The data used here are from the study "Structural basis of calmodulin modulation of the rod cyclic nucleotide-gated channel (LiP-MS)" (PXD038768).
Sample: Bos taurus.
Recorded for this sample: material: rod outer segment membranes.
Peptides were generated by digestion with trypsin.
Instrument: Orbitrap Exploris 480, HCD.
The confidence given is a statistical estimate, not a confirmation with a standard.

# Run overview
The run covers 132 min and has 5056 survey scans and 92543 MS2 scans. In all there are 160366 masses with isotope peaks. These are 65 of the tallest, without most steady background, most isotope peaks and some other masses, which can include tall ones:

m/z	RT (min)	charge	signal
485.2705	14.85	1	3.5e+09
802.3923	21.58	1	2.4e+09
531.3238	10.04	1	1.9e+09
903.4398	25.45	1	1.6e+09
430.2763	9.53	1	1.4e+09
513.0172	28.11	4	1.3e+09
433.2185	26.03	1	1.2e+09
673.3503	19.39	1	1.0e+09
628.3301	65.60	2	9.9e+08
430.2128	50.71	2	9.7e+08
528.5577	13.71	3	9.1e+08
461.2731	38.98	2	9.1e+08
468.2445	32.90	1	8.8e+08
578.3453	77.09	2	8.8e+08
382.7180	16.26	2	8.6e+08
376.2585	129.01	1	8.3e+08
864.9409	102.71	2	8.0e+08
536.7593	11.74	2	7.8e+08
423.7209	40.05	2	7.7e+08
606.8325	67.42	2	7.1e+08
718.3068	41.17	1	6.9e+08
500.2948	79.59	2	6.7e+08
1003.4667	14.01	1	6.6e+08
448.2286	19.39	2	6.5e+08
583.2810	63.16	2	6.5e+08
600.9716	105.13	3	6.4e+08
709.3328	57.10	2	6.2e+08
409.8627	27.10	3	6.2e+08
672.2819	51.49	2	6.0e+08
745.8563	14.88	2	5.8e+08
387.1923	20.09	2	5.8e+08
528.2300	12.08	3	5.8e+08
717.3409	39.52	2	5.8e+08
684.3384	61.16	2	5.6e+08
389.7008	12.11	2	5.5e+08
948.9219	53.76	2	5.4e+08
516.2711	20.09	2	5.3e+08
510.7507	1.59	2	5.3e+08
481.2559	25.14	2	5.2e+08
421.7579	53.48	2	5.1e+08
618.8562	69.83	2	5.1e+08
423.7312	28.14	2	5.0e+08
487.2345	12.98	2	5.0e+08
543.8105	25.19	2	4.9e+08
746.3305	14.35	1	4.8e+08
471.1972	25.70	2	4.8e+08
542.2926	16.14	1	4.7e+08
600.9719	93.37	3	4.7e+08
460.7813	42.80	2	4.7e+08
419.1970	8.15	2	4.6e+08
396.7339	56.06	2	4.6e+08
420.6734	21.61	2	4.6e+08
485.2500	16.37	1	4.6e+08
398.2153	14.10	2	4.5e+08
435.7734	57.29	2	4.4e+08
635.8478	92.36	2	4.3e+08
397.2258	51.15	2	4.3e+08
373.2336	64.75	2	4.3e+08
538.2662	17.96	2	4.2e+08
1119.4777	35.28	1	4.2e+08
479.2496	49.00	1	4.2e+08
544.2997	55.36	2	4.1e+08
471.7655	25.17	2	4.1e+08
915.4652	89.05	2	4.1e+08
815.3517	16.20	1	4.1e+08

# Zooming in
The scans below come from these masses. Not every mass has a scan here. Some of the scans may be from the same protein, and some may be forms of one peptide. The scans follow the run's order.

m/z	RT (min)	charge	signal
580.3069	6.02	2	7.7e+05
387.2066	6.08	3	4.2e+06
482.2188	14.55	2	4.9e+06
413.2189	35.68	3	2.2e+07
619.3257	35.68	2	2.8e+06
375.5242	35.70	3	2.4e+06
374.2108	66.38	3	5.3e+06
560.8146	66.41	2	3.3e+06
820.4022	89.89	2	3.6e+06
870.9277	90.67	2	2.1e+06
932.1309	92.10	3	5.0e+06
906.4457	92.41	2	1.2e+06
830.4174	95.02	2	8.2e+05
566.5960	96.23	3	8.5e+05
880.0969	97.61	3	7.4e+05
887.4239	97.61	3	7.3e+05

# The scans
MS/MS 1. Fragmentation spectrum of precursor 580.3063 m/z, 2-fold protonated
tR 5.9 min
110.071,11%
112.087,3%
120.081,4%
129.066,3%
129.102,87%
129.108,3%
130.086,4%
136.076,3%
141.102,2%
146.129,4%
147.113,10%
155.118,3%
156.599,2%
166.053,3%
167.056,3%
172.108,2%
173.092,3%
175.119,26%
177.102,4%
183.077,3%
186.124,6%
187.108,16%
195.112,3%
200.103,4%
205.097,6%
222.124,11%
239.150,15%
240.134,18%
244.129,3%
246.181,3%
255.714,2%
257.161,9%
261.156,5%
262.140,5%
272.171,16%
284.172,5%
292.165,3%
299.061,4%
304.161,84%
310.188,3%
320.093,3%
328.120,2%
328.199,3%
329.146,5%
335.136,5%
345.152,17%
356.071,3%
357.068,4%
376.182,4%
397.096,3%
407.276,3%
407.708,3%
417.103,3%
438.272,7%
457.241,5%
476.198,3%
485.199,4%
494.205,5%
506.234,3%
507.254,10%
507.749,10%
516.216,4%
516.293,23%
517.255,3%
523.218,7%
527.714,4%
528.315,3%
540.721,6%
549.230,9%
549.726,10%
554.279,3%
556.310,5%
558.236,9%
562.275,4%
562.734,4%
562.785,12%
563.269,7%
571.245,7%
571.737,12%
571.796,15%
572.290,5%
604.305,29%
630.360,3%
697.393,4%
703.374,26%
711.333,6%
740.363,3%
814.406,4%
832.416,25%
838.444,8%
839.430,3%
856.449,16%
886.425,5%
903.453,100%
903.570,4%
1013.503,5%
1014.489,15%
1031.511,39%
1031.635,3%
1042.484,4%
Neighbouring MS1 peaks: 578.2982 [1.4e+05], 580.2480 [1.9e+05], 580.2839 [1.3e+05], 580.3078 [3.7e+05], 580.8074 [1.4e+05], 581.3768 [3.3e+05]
Fragment assignments:
112.087 → immonium R-NH3
172.108 → int. QA-CO
175.119 → y1
186.124 → int. GK
200.103 → int. QA
239.150 → b2-H2O
240.134 → b2-NH3
244.129 → int. KD
257.161 → b2
304.161 → y2
310.188 → b3-H2O
328.199 → b3
329.146 → int. QAE
407.708 → y7-H2O++
457.241 → b4
507.254 → y9-H2O++
507.749 → y9-NH3++
528.315 → a5
556.310 → b5
571.796 → p-NH3++
604.305 → y5
703.374 → y6
814.406 → y7-H2O
832.416 → y7
838.444 → b8-H2O
839.430 → b8-NH3
856.449 → b8
886.425 → y8-NH3
903.453 → y8
1013.503 → y9-H2O
1014.489 → y9-NH3
1031.511 → y9
ID: KQAEVGKDER (confidence 99%)

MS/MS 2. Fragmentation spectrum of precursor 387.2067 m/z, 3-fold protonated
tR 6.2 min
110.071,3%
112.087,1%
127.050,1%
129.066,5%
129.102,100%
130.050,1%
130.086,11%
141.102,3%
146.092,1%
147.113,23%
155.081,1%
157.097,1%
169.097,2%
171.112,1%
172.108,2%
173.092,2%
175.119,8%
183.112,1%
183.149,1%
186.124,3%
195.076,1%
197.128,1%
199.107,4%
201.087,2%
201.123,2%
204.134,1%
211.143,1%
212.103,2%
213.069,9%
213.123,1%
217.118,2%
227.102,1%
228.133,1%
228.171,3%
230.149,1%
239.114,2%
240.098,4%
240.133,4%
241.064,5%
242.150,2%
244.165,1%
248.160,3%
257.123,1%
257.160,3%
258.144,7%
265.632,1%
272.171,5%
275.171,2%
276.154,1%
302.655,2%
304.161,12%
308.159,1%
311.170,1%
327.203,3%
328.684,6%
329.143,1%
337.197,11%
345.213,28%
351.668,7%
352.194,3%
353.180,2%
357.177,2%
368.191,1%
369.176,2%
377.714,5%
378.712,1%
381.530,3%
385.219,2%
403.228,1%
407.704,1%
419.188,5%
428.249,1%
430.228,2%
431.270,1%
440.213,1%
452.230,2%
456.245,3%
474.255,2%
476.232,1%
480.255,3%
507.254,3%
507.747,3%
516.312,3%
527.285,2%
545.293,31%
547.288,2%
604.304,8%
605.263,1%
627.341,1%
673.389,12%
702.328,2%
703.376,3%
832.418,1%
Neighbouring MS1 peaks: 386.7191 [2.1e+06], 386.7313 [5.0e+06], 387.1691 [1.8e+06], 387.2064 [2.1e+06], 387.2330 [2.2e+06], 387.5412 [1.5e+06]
Same neutral mass as scan 1, at another charge and at about the same time. Recurring here: that scan's b2, y1, y2, y5, y6 and y7.
Fragment assignments:
112.087 → immonium R-NH3
175.119 → y1
240.133 → b2-NH3
257.160 → b2
265.632 → y4-NH3++
302.655 → y5++
304.161 → y2
311.170 → b3-NH3
352.194 → y6++
381.530 → p-NH3+++
407.704 → y7-H2O++
419.188 → y3
440.213 → b4-NH3
452.230 → y8++
507.254 → y9-H2O++
507.747 → y9-NH3++
547.288 → y4
604.304 → y5
703.376 → y6
832.418 → y7
ID: KQAEVGKDER (confidence 99%)

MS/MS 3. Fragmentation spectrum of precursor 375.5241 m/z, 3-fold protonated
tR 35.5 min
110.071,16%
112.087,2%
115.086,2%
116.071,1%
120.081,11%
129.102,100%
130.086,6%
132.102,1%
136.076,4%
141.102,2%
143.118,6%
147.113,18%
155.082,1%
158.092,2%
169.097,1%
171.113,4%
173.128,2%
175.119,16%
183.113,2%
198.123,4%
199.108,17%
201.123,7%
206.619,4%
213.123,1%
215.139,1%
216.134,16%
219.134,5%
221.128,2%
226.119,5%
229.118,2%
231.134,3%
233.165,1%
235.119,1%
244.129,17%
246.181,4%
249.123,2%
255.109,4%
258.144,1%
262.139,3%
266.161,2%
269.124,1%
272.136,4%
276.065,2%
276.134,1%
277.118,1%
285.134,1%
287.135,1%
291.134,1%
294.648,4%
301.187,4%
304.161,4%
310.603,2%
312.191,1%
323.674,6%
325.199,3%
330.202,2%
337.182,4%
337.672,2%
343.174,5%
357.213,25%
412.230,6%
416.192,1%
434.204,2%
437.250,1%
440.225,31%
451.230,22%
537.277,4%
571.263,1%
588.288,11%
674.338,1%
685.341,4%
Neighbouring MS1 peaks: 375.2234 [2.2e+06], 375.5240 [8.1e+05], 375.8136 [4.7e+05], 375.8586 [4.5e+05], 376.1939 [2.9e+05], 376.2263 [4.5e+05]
Fragment assignments:
110.071 → immonium H
112.087 → immonium R-NH3
120.081 → immonium F
158.092 → y1-NH3
175.119 → y1
226.119 → y3++
255.109 → b2-NH3
272.136 → b2
287.135 → y2-NH3
294.648 → y4++
304.161 → y2
325.199 → int. RPA
337.182 → y8+++
337.672 → b6++
343.174 → y5++
412.230 → a4
434.204 → y3-NH3
440.225 → b4
451.230 → y3
537.277 → b5
571.263 → y4-NH3
588.288 → y4
674.338 → b6
685.341 → y5
ID: DRPAPHFER (confidence 99%)

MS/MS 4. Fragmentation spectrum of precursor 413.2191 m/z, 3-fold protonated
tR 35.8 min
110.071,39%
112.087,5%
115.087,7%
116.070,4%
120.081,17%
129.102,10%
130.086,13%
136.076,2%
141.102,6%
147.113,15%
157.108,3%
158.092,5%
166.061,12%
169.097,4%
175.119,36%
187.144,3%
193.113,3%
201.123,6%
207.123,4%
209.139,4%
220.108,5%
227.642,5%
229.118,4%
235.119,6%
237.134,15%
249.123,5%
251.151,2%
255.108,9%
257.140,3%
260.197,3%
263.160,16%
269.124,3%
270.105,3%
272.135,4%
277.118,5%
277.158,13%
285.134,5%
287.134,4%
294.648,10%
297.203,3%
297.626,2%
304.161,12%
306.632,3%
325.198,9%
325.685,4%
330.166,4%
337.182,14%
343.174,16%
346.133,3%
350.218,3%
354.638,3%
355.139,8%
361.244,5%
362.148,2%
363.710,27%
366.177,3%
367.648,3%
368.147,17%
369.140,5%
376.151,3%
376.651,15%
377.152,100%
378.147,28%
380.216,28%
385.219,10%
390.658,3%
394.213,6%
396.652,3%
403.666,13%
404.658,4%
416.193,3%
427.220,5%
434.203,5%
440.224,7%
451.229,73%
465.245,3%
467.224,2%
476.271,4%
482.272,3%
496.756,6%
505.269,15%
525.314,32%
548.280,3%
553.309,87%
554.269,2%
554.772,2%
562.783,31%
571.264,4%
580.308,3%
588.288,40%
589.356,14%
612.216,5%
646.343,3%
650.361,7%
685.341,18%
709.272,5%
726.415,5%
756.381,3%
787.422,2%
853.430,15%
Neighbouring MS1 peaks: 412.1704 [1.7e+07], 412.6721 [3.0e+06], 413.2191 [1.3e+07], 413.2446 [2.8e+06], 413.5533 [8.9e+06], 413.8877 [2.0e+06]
Against scan 3, the neutral mass is about 113.09 Da heavier. The two peak together, so the shorter may have broken off the longer in the ion source. Shared peaks include that scan's y1, y2, y3, y4, y4++, y5, y5++ and y8+++. Moved by the same mass, divided by the ion's charge: scan 3's b2 to 385.219 (b3 here), b4 to 553.309 (b5 here), b5 to 650.361 (b6 here), b6 to 787.422 (b7 here), b6++ to 394.213 (b7++ here).
Fragment assignments:
110.071 → immonium H
112.087 → immonium R-NH3
120.081 → immonium F
141.102 → int. PA-CO
157.108 → y1-H2O
158.092 → y1-NH3
169.097 → int. PA
175.119 → y1
193.113 → b3++
201.123 → a2
207.123 → int. PH-CO
229.118 → b2
235.119 → int. PH
249.123 → int. FE-CO
257.140 → int. HF-CO
272.135 → int. DR
277.118 → int. FE
277.158 → b5++
285.134 → int. HF
287.134 → y2-NH3
294.648 → y4++
304.161 → y2
325.198 → int. RPA
325.685 → b6++
337.182 → y8+++
343.174 → y5++
385.219 → b3
394.213 → b7++
427.220 → y7++
434.203 → y3-NH3
440.224 → int. DRPA
451.229 → y3
465.245 → b4-NH3
482.272 → b4
496.756 → y8-NH3++
505.269 → y8++
525.314 → a5
553.309 → b5
554.269 → y9-NH3++
554.772 → y9-NH3++ isotope
562.783 → y9++
571.264 → y4-NH3
588.288 → y4
650.361 → b6
685.341 → y5
756.381 → y6
787.422 → b7
853.430 → y7
ID: IDRPAPHFER (confidence 99%)

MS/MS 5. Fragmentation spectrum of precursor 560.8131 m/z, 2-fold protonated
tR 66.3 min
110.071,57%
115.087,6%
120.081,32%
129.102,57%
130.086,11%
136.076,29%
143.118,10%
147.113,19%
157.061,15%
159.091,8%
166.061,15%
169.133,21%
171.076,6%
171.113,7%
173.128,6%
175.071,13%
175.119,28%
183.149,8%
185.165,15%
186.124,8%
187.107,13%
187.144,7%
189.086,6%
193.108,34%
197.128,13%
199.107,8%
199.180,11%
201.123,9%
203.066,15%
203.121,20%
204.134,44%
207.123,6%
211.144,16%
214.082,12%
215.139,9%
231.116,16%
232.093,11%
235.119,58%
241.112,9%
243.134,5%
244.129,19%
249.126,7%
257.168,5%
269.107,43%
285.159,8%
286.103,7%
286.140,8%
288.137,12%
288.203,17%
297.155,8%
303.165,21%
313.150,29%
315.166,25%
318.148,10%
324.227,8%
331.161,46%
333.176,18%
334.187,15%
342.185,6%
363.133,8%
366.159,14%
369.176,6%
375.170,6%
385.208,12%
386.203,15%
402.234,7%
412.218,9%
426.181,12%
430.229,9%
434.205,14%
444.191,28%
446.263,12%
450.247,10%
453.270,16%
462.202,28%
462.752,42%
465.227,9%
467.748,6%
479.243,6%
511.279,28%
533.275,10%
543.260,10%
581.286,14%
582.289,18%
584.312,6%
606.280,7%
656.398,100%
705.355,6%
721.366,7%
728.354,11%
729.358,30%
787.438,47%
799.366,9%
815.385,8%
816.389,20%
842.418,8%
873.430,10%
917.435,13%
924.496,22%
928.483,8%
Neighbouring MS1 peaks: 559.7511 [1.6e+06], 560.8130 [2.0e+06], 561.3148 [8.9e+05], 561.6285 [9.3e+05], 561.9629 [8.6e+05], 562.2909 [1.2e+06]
Fragment assignments:
110.071 → immonium H
129.102 → y1-H2O
130.086 → y1-NH3
147.113 → y1
169.133 → a2
186.124 → y2-H2O
187.107 → y2-NH3
197.128 → b2
204.134 → y2
315.166 → y3-H2O
324.227 → int. PLI
333.176 → y3
334.187 → b3
342.185 → int. MPL
366.159 → int. PHM
446.263 → y4
450.247 → b8-H2O++
453.270 → int. PLIE
462.752 → y8++
465.227 → b4
479.243 → int. HMPL
511.279 → y9++
656.398 → y6
787.438 → y7
924.496 → y8
ID: VPHMPLIEGK (confidence 99%)

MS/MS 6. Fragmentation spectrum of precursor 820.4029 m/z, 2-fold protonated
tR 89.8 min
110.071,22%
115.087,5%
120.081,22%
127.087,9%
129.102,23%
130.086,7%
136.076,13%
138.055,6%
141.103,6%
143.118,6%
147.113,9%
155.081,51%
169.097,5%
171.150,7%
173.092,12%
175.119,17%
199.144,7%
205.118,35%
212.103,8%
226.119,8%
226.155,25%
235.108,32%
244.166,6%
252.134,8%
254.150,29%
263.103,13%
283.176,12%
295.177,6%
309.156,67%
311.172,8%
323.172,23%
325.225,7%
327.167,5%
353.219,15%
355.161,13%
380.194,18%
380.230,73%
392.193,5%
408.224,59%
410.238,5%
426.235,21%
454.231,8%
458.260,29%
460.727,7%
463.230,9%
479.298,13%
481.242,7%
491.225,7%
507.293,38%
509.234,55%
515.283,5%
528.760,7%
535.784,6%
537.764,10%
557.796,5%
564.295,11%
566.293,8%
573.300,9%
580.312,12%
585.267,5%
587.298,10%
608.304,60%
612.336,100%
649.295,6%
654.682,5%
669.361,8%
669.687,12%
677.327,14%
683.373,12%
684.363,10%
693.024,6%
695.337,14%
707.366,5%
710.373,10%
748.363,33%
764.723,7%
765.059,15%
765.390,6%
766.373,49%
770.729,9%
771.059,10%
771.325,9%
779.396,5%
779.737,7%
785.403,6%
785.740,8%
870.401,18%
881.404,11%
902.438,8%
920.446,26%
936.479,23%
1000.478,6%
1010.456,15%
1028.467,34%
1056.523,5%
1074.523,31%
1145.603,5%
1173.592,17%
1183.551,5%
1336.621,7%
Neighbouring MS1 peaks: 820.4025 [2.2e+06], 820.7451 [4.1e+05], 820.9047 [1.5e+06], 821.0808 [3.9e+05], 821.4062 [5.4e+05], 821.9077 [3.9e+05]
Fragment assignments:
120.081 → immonium F
205.118 → y2
212.103 → int. GPG
226.119 → int. GPA
235.108 → a2
252.134 → int. PGP
254.150 → int. PGV
263.103 → b2
309.156 → int. PGPG
311.172 → int. GPGV
323.172 → int. PGPA
353.219 → int. PGVV
355.161 → int. PAGE
380.194 → int. PGPAG
408.224 → int. PGPGV
454.231 → int. PAGEV
458.260 → y5
507.293 → int. PGPGVV
509.234 → int. PGPAGE
515.283 → y6
585.267 → b6
612.336 → y7
683.373 → y8
771.325 → b8
870.401 → b9
1000.478 → a11
1010.456 → b11-H2O
1028.467 → b11
1336.621 → b15
ID: DFPGPAGEVSAPGPGVVS (confidence 99%)

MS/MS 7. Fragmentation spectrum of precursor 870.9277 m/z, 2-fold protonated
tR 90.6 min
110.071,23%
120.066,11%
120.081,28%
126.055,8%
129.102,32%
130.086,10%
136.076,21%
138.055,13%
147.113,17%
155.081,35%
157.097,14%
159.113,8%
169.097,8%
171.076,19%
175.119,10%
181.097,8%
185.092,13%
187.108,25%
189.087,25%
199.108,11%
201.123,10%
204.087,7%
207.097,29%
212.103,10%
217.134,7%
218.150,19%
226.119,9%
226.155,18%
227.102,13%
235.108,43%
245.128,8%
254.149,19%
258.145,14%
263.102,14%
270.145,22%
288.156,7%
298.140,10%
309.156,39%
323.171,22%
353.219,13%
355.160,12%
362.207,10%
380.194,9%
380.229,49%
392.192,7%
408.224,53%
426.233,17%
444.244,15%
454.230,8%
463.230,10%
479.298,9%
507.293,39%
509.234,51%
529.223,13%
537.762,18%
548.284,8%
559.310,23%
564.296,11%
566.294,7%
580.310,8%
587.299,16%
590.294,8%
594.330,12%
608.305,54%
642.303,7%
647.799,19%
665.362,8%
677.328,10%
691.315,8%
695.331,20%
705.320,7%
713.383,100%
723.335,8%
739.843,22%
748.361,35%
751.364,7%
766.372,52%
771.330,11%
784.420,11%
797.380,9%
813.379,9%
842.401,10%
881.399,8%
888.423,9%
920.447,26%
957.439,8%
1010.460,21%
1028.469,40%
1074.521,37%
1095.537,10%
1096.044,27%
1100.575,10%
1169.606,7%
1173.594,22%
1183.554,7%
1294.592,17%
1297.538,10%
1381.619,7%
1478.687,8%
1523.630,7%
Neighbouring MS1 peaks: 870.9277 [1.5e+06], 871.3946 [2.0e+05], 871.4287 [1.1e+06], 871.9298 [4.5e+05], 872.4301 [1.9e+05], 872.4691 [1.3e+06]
Relative to scan 6, this peptide measures about 101.05 Da heavier. The peaks in common include that scan's b2, b8 and b11. Moved by the same mass: scan 6's y5 to 559.310 (y6 here), y7 to 713.383 (y8 here), y8 to 784.420 (y9 here).
Fragment assignments:
120.066 → y1
120.081 → immonium F
189.087 → y2-H2O
207.097 → y2
212.103 → int. GPG
226.119 → int. GPA
235.108 → a2
254.149 → int. PGV
258.145 → int. VSA
263.102 → b2
288.156 → y3-H2O
309.156 → int. PGPG
323.171 → int. PGPA
353.219 → int. PGVV
355.160 → int. PAGE
380.194 → int. PGPAG
408.224 → int. PGPGV
444.244 → y5-H2O
454.230 → int. PAGEV
507.293 → int. PGPGVV
509.234 → int. PGPAGE
559.310 → y6
713.383 → y8
771.330 → b8
784.420 → y9
957.439 → b10
1010.460 → b11-H2O
1028.469 → b11
ID: DFPGPAGEVSAPGPGVVST (confidence 90%)

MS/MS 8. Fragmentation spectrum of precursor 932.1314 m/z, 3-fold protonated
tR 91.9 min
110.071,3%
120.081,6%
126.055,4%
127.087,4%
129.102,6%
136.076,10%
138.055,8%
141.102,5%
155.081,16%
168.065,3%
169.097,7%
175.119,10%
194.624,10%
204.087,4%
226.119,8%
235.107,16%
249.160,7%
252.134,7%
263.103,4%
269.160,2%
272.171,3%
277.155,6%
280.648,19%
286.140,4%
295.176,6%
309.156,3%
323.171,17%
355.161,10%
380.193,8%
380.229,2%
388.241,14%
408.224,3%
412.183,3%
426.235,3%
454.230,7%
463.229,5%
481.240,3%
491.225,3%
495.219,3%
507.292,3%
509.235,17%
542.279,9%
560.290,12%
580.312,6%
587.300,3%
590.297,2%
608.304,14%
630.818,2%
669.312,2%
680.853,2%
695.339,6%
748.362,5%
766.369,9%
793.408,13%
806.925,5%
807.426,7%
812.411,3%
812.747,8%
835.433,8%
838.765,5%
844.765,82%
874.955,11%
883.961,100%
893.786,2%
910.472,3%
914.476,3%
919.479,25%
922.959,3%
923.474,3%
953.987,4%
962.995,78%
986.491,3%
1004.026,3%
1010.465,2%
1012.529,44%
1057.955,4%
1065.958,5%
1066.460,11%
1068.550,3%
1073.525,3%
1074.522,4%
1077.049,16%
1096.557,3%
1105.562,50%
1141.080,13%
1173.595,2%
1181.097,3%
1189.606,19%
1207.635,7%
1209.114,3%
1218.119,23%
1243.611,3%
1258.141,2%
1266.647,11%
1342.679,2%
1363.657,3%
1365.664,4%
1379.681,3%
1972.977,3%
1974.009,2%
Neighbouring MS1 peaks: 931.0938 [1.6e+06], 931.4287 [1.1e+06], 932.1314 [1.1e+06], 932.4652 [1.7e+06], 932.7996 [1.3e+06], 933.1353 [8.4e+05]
Fragment assignments:
120.081 → immonium F
127.087 → int. PG-CO
141.102 → int. PA-CO
155.081 → int. PG
169.097 → int. PA
175.119 → y1
194.624 → y3++
226.119 → int. GPA
235.107 → a2
252.134 → int. PGP
263.103 → b2
280.648 → y5++
286.140 → int. GEV
309.156 → int. PGPG
323.171 → int. PGPA
355.161 → int. PAGE
380.193 → int. PGPAG
388.241 → y3
408.224 → int. PGPGV
454.230 → int. PAGEV
507.292 → int. PGPGVV
509.235 → int. PGPAGE
542.279 → y5-H2O
560.290 → y5
587.300 → y11++
630.818 → y12++
806.925 → y16++
807.426 → y16++ isotope
812.411 → y26+++
812.747 → y26+++ isotope
835.433 → y17++
844.765 → y27+++
874.955 → y18-H2O++
883.961 → y18++
893.786 → y28+++
910.472 → y19-H2O++
919.479 → y19++
953.987 → y20-H2O++
962.995 → y20++
1010.465 → b11-H2O
1012.529 → y21++
1077.049 → y22++
1096.557 → y23-H2O++
1105.562 → y23++
1141.080 → y24++
1173.595 → y11
1181.097 → y25-NH3++
1189.606 → y25++
1209.114 → y26-H2O++
1218.119 → y26++
1243.611 → y12-NH3
1258.141 → y27-NH3++
1266.647 → y27++
1342.679 → y13-NH3
1974.009 → b22-H2O
ID: DFPGPAGEVSAPGPGVVSTAVVQDGDGRR (confidence 99%)

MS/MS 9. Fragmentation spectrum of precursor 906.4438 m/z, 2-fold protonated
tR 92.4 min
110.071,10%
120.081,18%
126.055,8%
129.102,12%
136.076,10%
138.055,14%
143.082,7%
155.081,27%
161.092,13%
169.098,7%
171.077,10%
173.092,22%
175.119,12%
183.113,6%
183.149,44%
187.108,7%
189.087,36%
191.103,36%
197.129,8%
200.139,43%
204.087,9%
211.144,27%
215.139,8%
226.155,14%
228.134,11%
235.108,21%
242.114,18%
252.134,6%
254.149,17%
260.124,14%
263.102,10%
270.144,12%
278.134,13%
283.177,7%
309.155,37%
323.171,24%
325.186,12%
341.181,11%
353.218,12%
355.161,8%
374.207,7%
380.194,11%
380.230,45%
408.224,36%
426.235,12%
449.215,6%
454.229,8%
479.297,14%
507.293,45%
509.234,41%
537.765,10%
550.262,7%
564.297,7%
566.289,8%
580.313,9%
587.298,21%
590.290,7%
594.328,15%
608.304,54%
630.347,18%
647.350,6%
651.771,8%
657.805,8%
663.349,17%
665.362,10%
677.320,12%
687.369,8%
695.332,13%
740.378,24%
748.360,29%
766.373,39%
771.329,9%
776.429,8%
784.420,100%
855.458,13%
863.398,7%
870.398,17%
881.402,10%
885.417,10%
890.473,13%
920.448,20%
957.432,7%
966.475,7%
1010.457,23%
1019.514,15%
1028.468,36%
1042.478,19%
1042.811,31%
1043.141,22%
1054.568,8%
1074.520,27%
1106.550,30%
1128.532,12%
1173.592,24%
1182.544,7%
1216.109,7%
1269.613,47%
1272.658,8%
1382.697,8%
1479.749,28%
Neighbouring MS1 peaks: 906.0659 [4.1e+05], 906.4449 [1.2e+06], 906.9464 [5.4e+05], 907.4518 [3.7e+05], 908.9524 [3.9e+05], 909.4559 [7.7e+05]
Relative to scan 7, the neutral mass is about 71.03 Da heavier. The peaks in common include that scan's b2, b8, b10 and b11. Shifted by that mass: that scan's y1 to 191.103 (y2 here), y2 to 278.134 (y3 here), y6 to 630.347 (y7 here), y8 to 784.420 (y9 here), y9 to 855.458 (y10 here).
Fragment assignments:
120.081 → immonium F
173.092 → y2-H2O
191.103 → y2
235.108 → a2
252.134 → int. PGP
254.149 → int. PGV
260.124 → y3-H2O
263.102 → b2
278.134 → y3
309.155 → int. PGPG
323.171 → int. PGPA
353.218 → int. PGVV
355.161 → int. PAGE
380.194 → int. PGPAG
408.224 → int. PGPGV
454.229 → int. PAGEV
507.293 → int. PGPGVV
509.234 → int. PGPAGE
630.347 → y7
687.369 → y8
771.329 → b8
784.420 → y9
855.458 → y10
870.398 → b9
957.432 → b10
1010.457 → b11-H2O
1028.468 → b11
1182.544 → b13
ID: DFPGPAGEVSAPGPGVVSTA (confidence 90%)

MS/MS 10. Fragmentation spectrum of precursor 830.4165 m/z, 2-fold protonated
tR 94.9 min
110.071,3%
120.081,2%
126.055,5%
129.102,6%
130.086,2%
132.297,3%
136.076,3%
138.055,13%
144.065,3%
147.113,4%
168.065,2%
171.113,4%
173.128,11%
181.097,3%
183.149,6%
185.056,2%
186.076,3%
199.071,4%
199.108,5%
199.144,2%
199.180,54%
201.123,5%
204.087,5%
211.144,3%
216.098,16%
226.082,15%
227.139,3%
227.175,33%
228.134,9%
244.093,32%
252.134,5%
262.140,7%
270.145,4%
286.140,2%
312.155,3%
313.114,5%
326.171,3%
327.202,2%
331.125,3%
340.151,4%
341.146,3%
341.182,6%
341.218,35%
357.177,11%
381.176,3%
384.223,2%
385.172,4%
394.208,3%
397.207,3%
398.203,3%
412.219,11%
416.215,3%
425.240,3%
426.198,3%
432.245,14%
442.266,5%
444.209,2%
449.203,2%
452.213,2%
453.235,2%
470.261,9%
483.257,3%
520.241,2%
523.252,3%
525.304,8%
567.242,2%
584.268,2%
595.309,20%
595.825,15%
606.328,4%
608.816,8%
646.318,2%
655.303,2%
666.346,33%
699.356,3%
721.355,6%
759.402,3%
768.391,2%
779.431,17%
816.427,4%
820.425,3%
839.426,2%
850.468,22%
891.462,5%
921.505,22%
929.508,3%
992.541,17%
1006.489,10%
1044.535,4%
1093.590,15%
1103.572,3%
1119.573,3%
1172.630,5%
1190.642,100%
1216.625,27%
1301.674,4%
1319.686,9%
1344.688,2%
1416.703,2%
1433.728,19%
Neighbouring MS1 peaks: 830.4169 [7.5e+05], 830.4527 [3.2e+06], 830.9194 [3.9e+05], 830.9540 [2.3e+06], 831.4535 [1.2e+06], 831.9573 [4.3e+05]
Fragment assignments:
129.102 → y1-H2O
130.086 → y1-NH3
147.113 → y1
173.128 → a2
201.123 → b2
416.215 → a5
426.198 → b5-H2O
444.209 → b5
523.252 → b6-H2O
606.328 → y5
608.816 → y11++
721.355 → y6
820.425 → y7
891.462 → y8
1006.489 → y9
1119.573 → y10
1216.625 → y11
1344.688 → y13
ID: SLDGAPIDAVDQSLMK (confidence 90%)

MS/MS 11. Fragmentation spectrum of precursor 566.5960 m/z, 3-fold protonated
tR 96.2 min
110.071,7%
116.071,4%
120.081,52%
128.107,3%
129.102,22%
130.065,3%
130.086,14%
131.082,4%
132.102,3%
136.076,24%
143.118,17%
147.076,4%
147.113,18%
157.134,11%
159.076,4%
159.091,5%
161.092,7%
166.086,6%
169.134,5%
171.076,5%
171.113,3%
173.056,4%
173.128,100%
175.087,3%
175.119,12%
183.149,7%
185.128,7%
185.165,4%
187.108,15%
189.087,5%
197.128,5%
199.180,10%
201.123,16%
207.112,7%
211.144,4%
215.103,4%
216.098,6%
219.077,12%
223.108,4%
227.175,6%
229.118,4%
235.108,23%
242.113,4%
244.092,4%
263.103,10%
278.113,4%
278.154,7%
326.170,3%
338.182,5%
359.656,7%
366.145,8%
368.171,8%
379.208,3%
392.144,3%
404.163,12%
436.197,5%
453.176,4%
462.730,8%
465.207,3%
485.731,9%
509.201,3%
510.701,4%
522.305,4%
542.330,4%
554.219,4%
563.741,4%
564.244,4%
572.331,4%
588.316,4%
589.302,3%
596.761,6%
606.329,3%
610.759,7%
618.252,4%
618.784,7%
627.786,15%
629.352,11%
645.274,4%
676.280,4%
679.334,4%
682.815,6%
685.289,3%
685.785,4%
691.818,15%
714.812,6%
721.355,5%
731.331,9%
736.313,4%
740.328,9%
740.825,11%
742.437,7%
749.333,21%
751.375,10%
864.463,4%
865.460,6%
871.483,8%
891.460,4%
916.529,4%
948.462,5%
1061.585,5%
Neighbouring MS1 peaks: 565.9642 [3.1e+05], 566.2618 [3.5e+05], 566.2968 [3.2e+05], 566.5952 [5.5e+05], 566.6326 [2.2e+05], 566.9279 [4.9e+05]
Against scan 10, this peptide measures about 37.95 Da heavier. Recurring here: scan 10's b2, y1, y5, y6 and y8. Shifted by that mass, divided by the ion's charge: that scan's y11++ to 627.786.
Fragment assignments:
129.102 → y1-H2O
130.086 → y1-NH3
147.113 → y1
173.128 → a2
201.123 → b2
244.092 → int. DGA
278.154 → y2
588.316 → y5-H2O
589.302 → y5-NH3
606.329 → y5
618.784 → y11-H2O++
627.786 → y11++
682.815 → y13-H2O++
691.818 → y13++
721.355 → y6
740.328 → y14-H2O++
740.825 → y14-NH3++
749.333 → y14++
891.460 → y8
ID: SLDGAPIDAVDQSLMK + a calcium ion in place of two protons (+37.947 Da) (site open) (confidence 90%)

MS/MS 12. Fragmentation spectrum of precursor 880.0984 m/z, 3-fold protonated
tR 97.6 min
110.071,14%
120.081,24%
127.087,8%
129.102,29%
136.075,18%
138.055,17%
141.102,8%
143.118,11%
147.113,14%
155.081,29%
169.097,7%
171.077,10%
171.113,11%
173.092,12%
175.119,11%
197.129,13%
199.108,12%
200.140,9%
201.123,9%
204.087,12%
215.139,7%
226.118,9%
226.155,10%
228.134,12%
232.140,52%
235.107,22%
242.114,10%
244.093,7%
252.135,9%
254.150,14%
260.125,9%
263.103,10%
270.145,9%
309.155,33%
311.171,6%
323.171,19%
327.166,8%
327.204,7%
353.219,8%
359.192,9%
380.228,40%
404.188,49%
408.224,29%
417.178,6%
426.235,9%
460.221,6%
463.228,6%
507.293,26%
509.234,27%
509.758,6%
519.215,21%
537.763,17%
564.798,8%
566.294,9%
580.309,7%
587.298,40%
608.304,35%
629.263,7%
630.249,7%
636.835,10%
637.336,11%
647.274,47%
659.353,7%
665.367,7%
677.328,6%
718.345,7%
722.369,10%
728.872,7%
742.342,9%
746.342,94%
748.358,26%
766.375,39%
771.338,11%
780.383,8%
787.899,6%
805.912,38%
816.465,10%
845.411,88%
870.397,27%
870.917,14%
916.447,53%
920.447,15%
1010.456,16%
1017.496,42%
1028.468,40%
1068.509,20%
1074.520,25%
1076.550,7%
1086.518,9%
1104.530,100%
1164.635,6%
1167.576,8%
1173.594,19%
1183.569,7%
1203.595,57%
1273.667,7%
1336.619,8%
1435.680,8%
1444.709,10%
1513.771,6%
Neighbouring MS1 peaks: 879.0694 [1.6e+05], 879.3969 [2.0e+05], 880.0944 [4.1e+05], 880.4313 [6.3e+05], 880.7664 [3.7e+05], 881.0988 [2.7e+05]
Compared with scan 8, the neutral mass is about 156.10 Da lighter. Recurring here: that scan's b2 and y1. Moved by the same mass, divided by the ion's charge: that scan's y3 to 232.140 (y2 here), y5 to 404.188 (y4 here), y11 to 1017.496 (y10 here), y16++ to 728.872 (y15++ here), y18++ to 805.912 (y17++ here).
Fragment assignments:
120.081 → immonium F
127.087 → int. PG-CO
141.102 → int. PA-CO
143.118 → int. AV-CO
155.081 → int. PG
169.097 → int. PA
171.113 → int. AV
173.092 → int. TA
175.119 → y1
200.140 → int. VQ-CO
226.118 → int. GPA
228.134 → int. VQ
232.140 → y2
235.107 → a2
242.114 → int. STA-H2O
244.093 → int. QD
252.135 → int. PGP
254.150 → int. PGV
260.125 → int. STA
263.103 → b2
309.155 → int. PGPG
311.171 → int. GPGV
323.171 → int. PGPA
327.204 → int. VVQ
353.219 → int. PGVV
359.192 → int. VSTA
404.188 → y4
408.224 → int. PGPGV
417.178 → b4
507.293 → int. PGPGVV
509.234 → int. PGPAGE
519.215 → y5
629.263 → y6-H2O
630.249 → y6-NH3
647.274 → y6
728.872 → y15++
746.342 → y7
771.338 → b8
805.912 → y17++
845.411 → y8
870.397 → b9
916.447 → y9
1010.456 → b11-H2O
1017.496 → y10
1028.468 → b11
1086.518 → y11-H2O
1104.530 → y11
1203.595 → y12
1336.619 → b15
1435.680 → b16
1513.771 → y16
ID: DFPGPAGEVSAPGPGVVSTAVVQDGDGR (confidence 99%)

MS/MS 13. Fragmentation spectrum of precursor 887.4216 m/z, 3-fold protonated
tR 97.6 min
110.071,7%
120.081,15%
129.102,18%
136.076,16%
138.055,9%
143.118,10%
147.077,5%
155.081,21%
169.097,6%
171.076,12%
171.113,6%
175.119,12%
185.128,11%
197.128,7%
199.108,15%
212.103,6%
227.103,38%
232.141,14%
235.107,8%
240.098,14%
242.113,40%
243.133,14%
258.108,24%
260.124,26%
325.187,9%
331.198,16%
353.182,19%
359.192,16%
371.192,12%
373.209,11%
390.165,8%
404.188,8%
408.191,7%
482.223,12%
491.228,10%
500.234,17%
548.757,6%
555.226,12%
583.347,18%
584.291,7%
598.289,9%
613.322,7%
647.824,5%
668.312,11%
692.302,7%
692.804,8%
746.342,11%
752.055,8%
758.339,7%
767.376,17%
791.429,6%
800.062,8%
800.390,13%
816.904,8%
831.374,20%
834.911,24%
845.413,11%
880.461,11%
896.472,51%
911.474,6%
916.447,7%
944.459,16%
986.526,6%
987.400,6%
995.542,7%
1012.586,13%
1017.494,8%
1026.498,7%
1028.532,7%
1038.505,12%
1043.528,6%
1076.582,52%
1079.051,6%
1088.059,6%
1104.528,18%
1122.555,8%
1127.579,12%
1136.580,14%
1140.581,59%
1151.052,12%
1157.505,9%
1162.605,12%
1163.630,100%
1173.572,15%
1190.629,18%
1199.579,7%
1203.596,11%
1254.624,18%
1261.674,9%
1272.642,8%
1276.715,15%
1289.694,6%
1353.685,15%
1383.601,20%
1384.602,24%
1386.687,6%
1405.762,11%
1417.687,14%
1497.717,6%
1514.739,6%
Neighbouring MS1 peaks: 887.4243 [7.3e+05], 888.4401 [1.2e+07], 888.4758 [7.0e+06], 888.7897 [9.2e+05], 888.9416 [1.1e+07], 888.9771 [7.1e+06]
Fragment assignments:
120.081 → immonium F
175.119 → y1
232.141 → y2
235.107 → a2
404.188 → y4
746.342 → y7
800.062 → y26+++
800.390 → y26+++ isotope
845.413 → y8
916.447 → y9
1017.494 → y10
1038.505 → y22++
1104.528 → y11
1122.555 → y24++
1151.052 → y25++
1199.579 → y26++
1203.596 → y12
ID: DFPGPAGEVSAPGPGVVSTAVVQDGDGR and a sodium ion in place of a proton (+21.982 Da), position not fixed by the fragments (confidence 40%)

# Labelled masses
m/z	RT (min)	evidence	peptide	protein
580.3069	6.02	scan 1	KQAEVGKDER	EPB41L2
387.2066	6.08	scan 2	KQAEVGKDER	EPB41L2
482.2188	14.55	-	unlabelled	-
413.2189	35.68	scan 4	IDRPAPHFER	EPB41L2
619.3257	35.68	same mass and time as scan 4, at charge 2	IDRPAPHFER	EPB41L2
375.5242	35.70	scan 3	DRPAPHFER	EPB41L2
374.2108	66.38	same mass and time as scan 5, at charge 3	VPHMPLIEGK	EPB41L2
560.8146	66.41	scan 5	VPHMPLIEGK	EPB41L2
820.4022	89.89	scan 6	DFPGPAGEVSAPGPGVVS	EPB41L2
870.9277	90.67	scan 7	DFPGPAGEVSAPGPGVVST	EPB41L2
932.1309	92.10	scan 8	DFPGPAGEVSAPGPGVVSTAVVQDGDGRR	EPB41L2
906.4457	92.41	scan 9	DFPGPAGEVSAPGPGVVSTA	EPB41L2
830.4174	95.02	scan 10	SLDGAPIDAVDQSLMK	EPB41L2
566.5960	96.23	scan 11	SLDGAPIDAVDQSLMK with a calcium ion in place of two protons (+37.947 Da) (unlocalised)	EPB41L2
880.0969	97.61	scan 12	DFPGPAGEVSAPGPGVVSTAVVQDGDGR	EPB41L2
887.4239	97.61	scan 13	DFPGPAGEVSAPGPGVVSTAVVQDGDGR, carrying a sodium ion in place of a proton (+21.982 Da) at an undetermined site (only a guess)	EPB41L2, if the peptide is right

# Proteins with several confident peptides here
- Scans 1, 2, 3, 4, 5, 6, 7, 8, 9, 10, 11 and 12: 10 peptides of Protein 4.1 (EPB41L2, A0A3Q1LWK1). These scans cover residues 520-529, 538-582, 590-599 and 734-743 of its 1046 residues. Scan 13 may belong here too.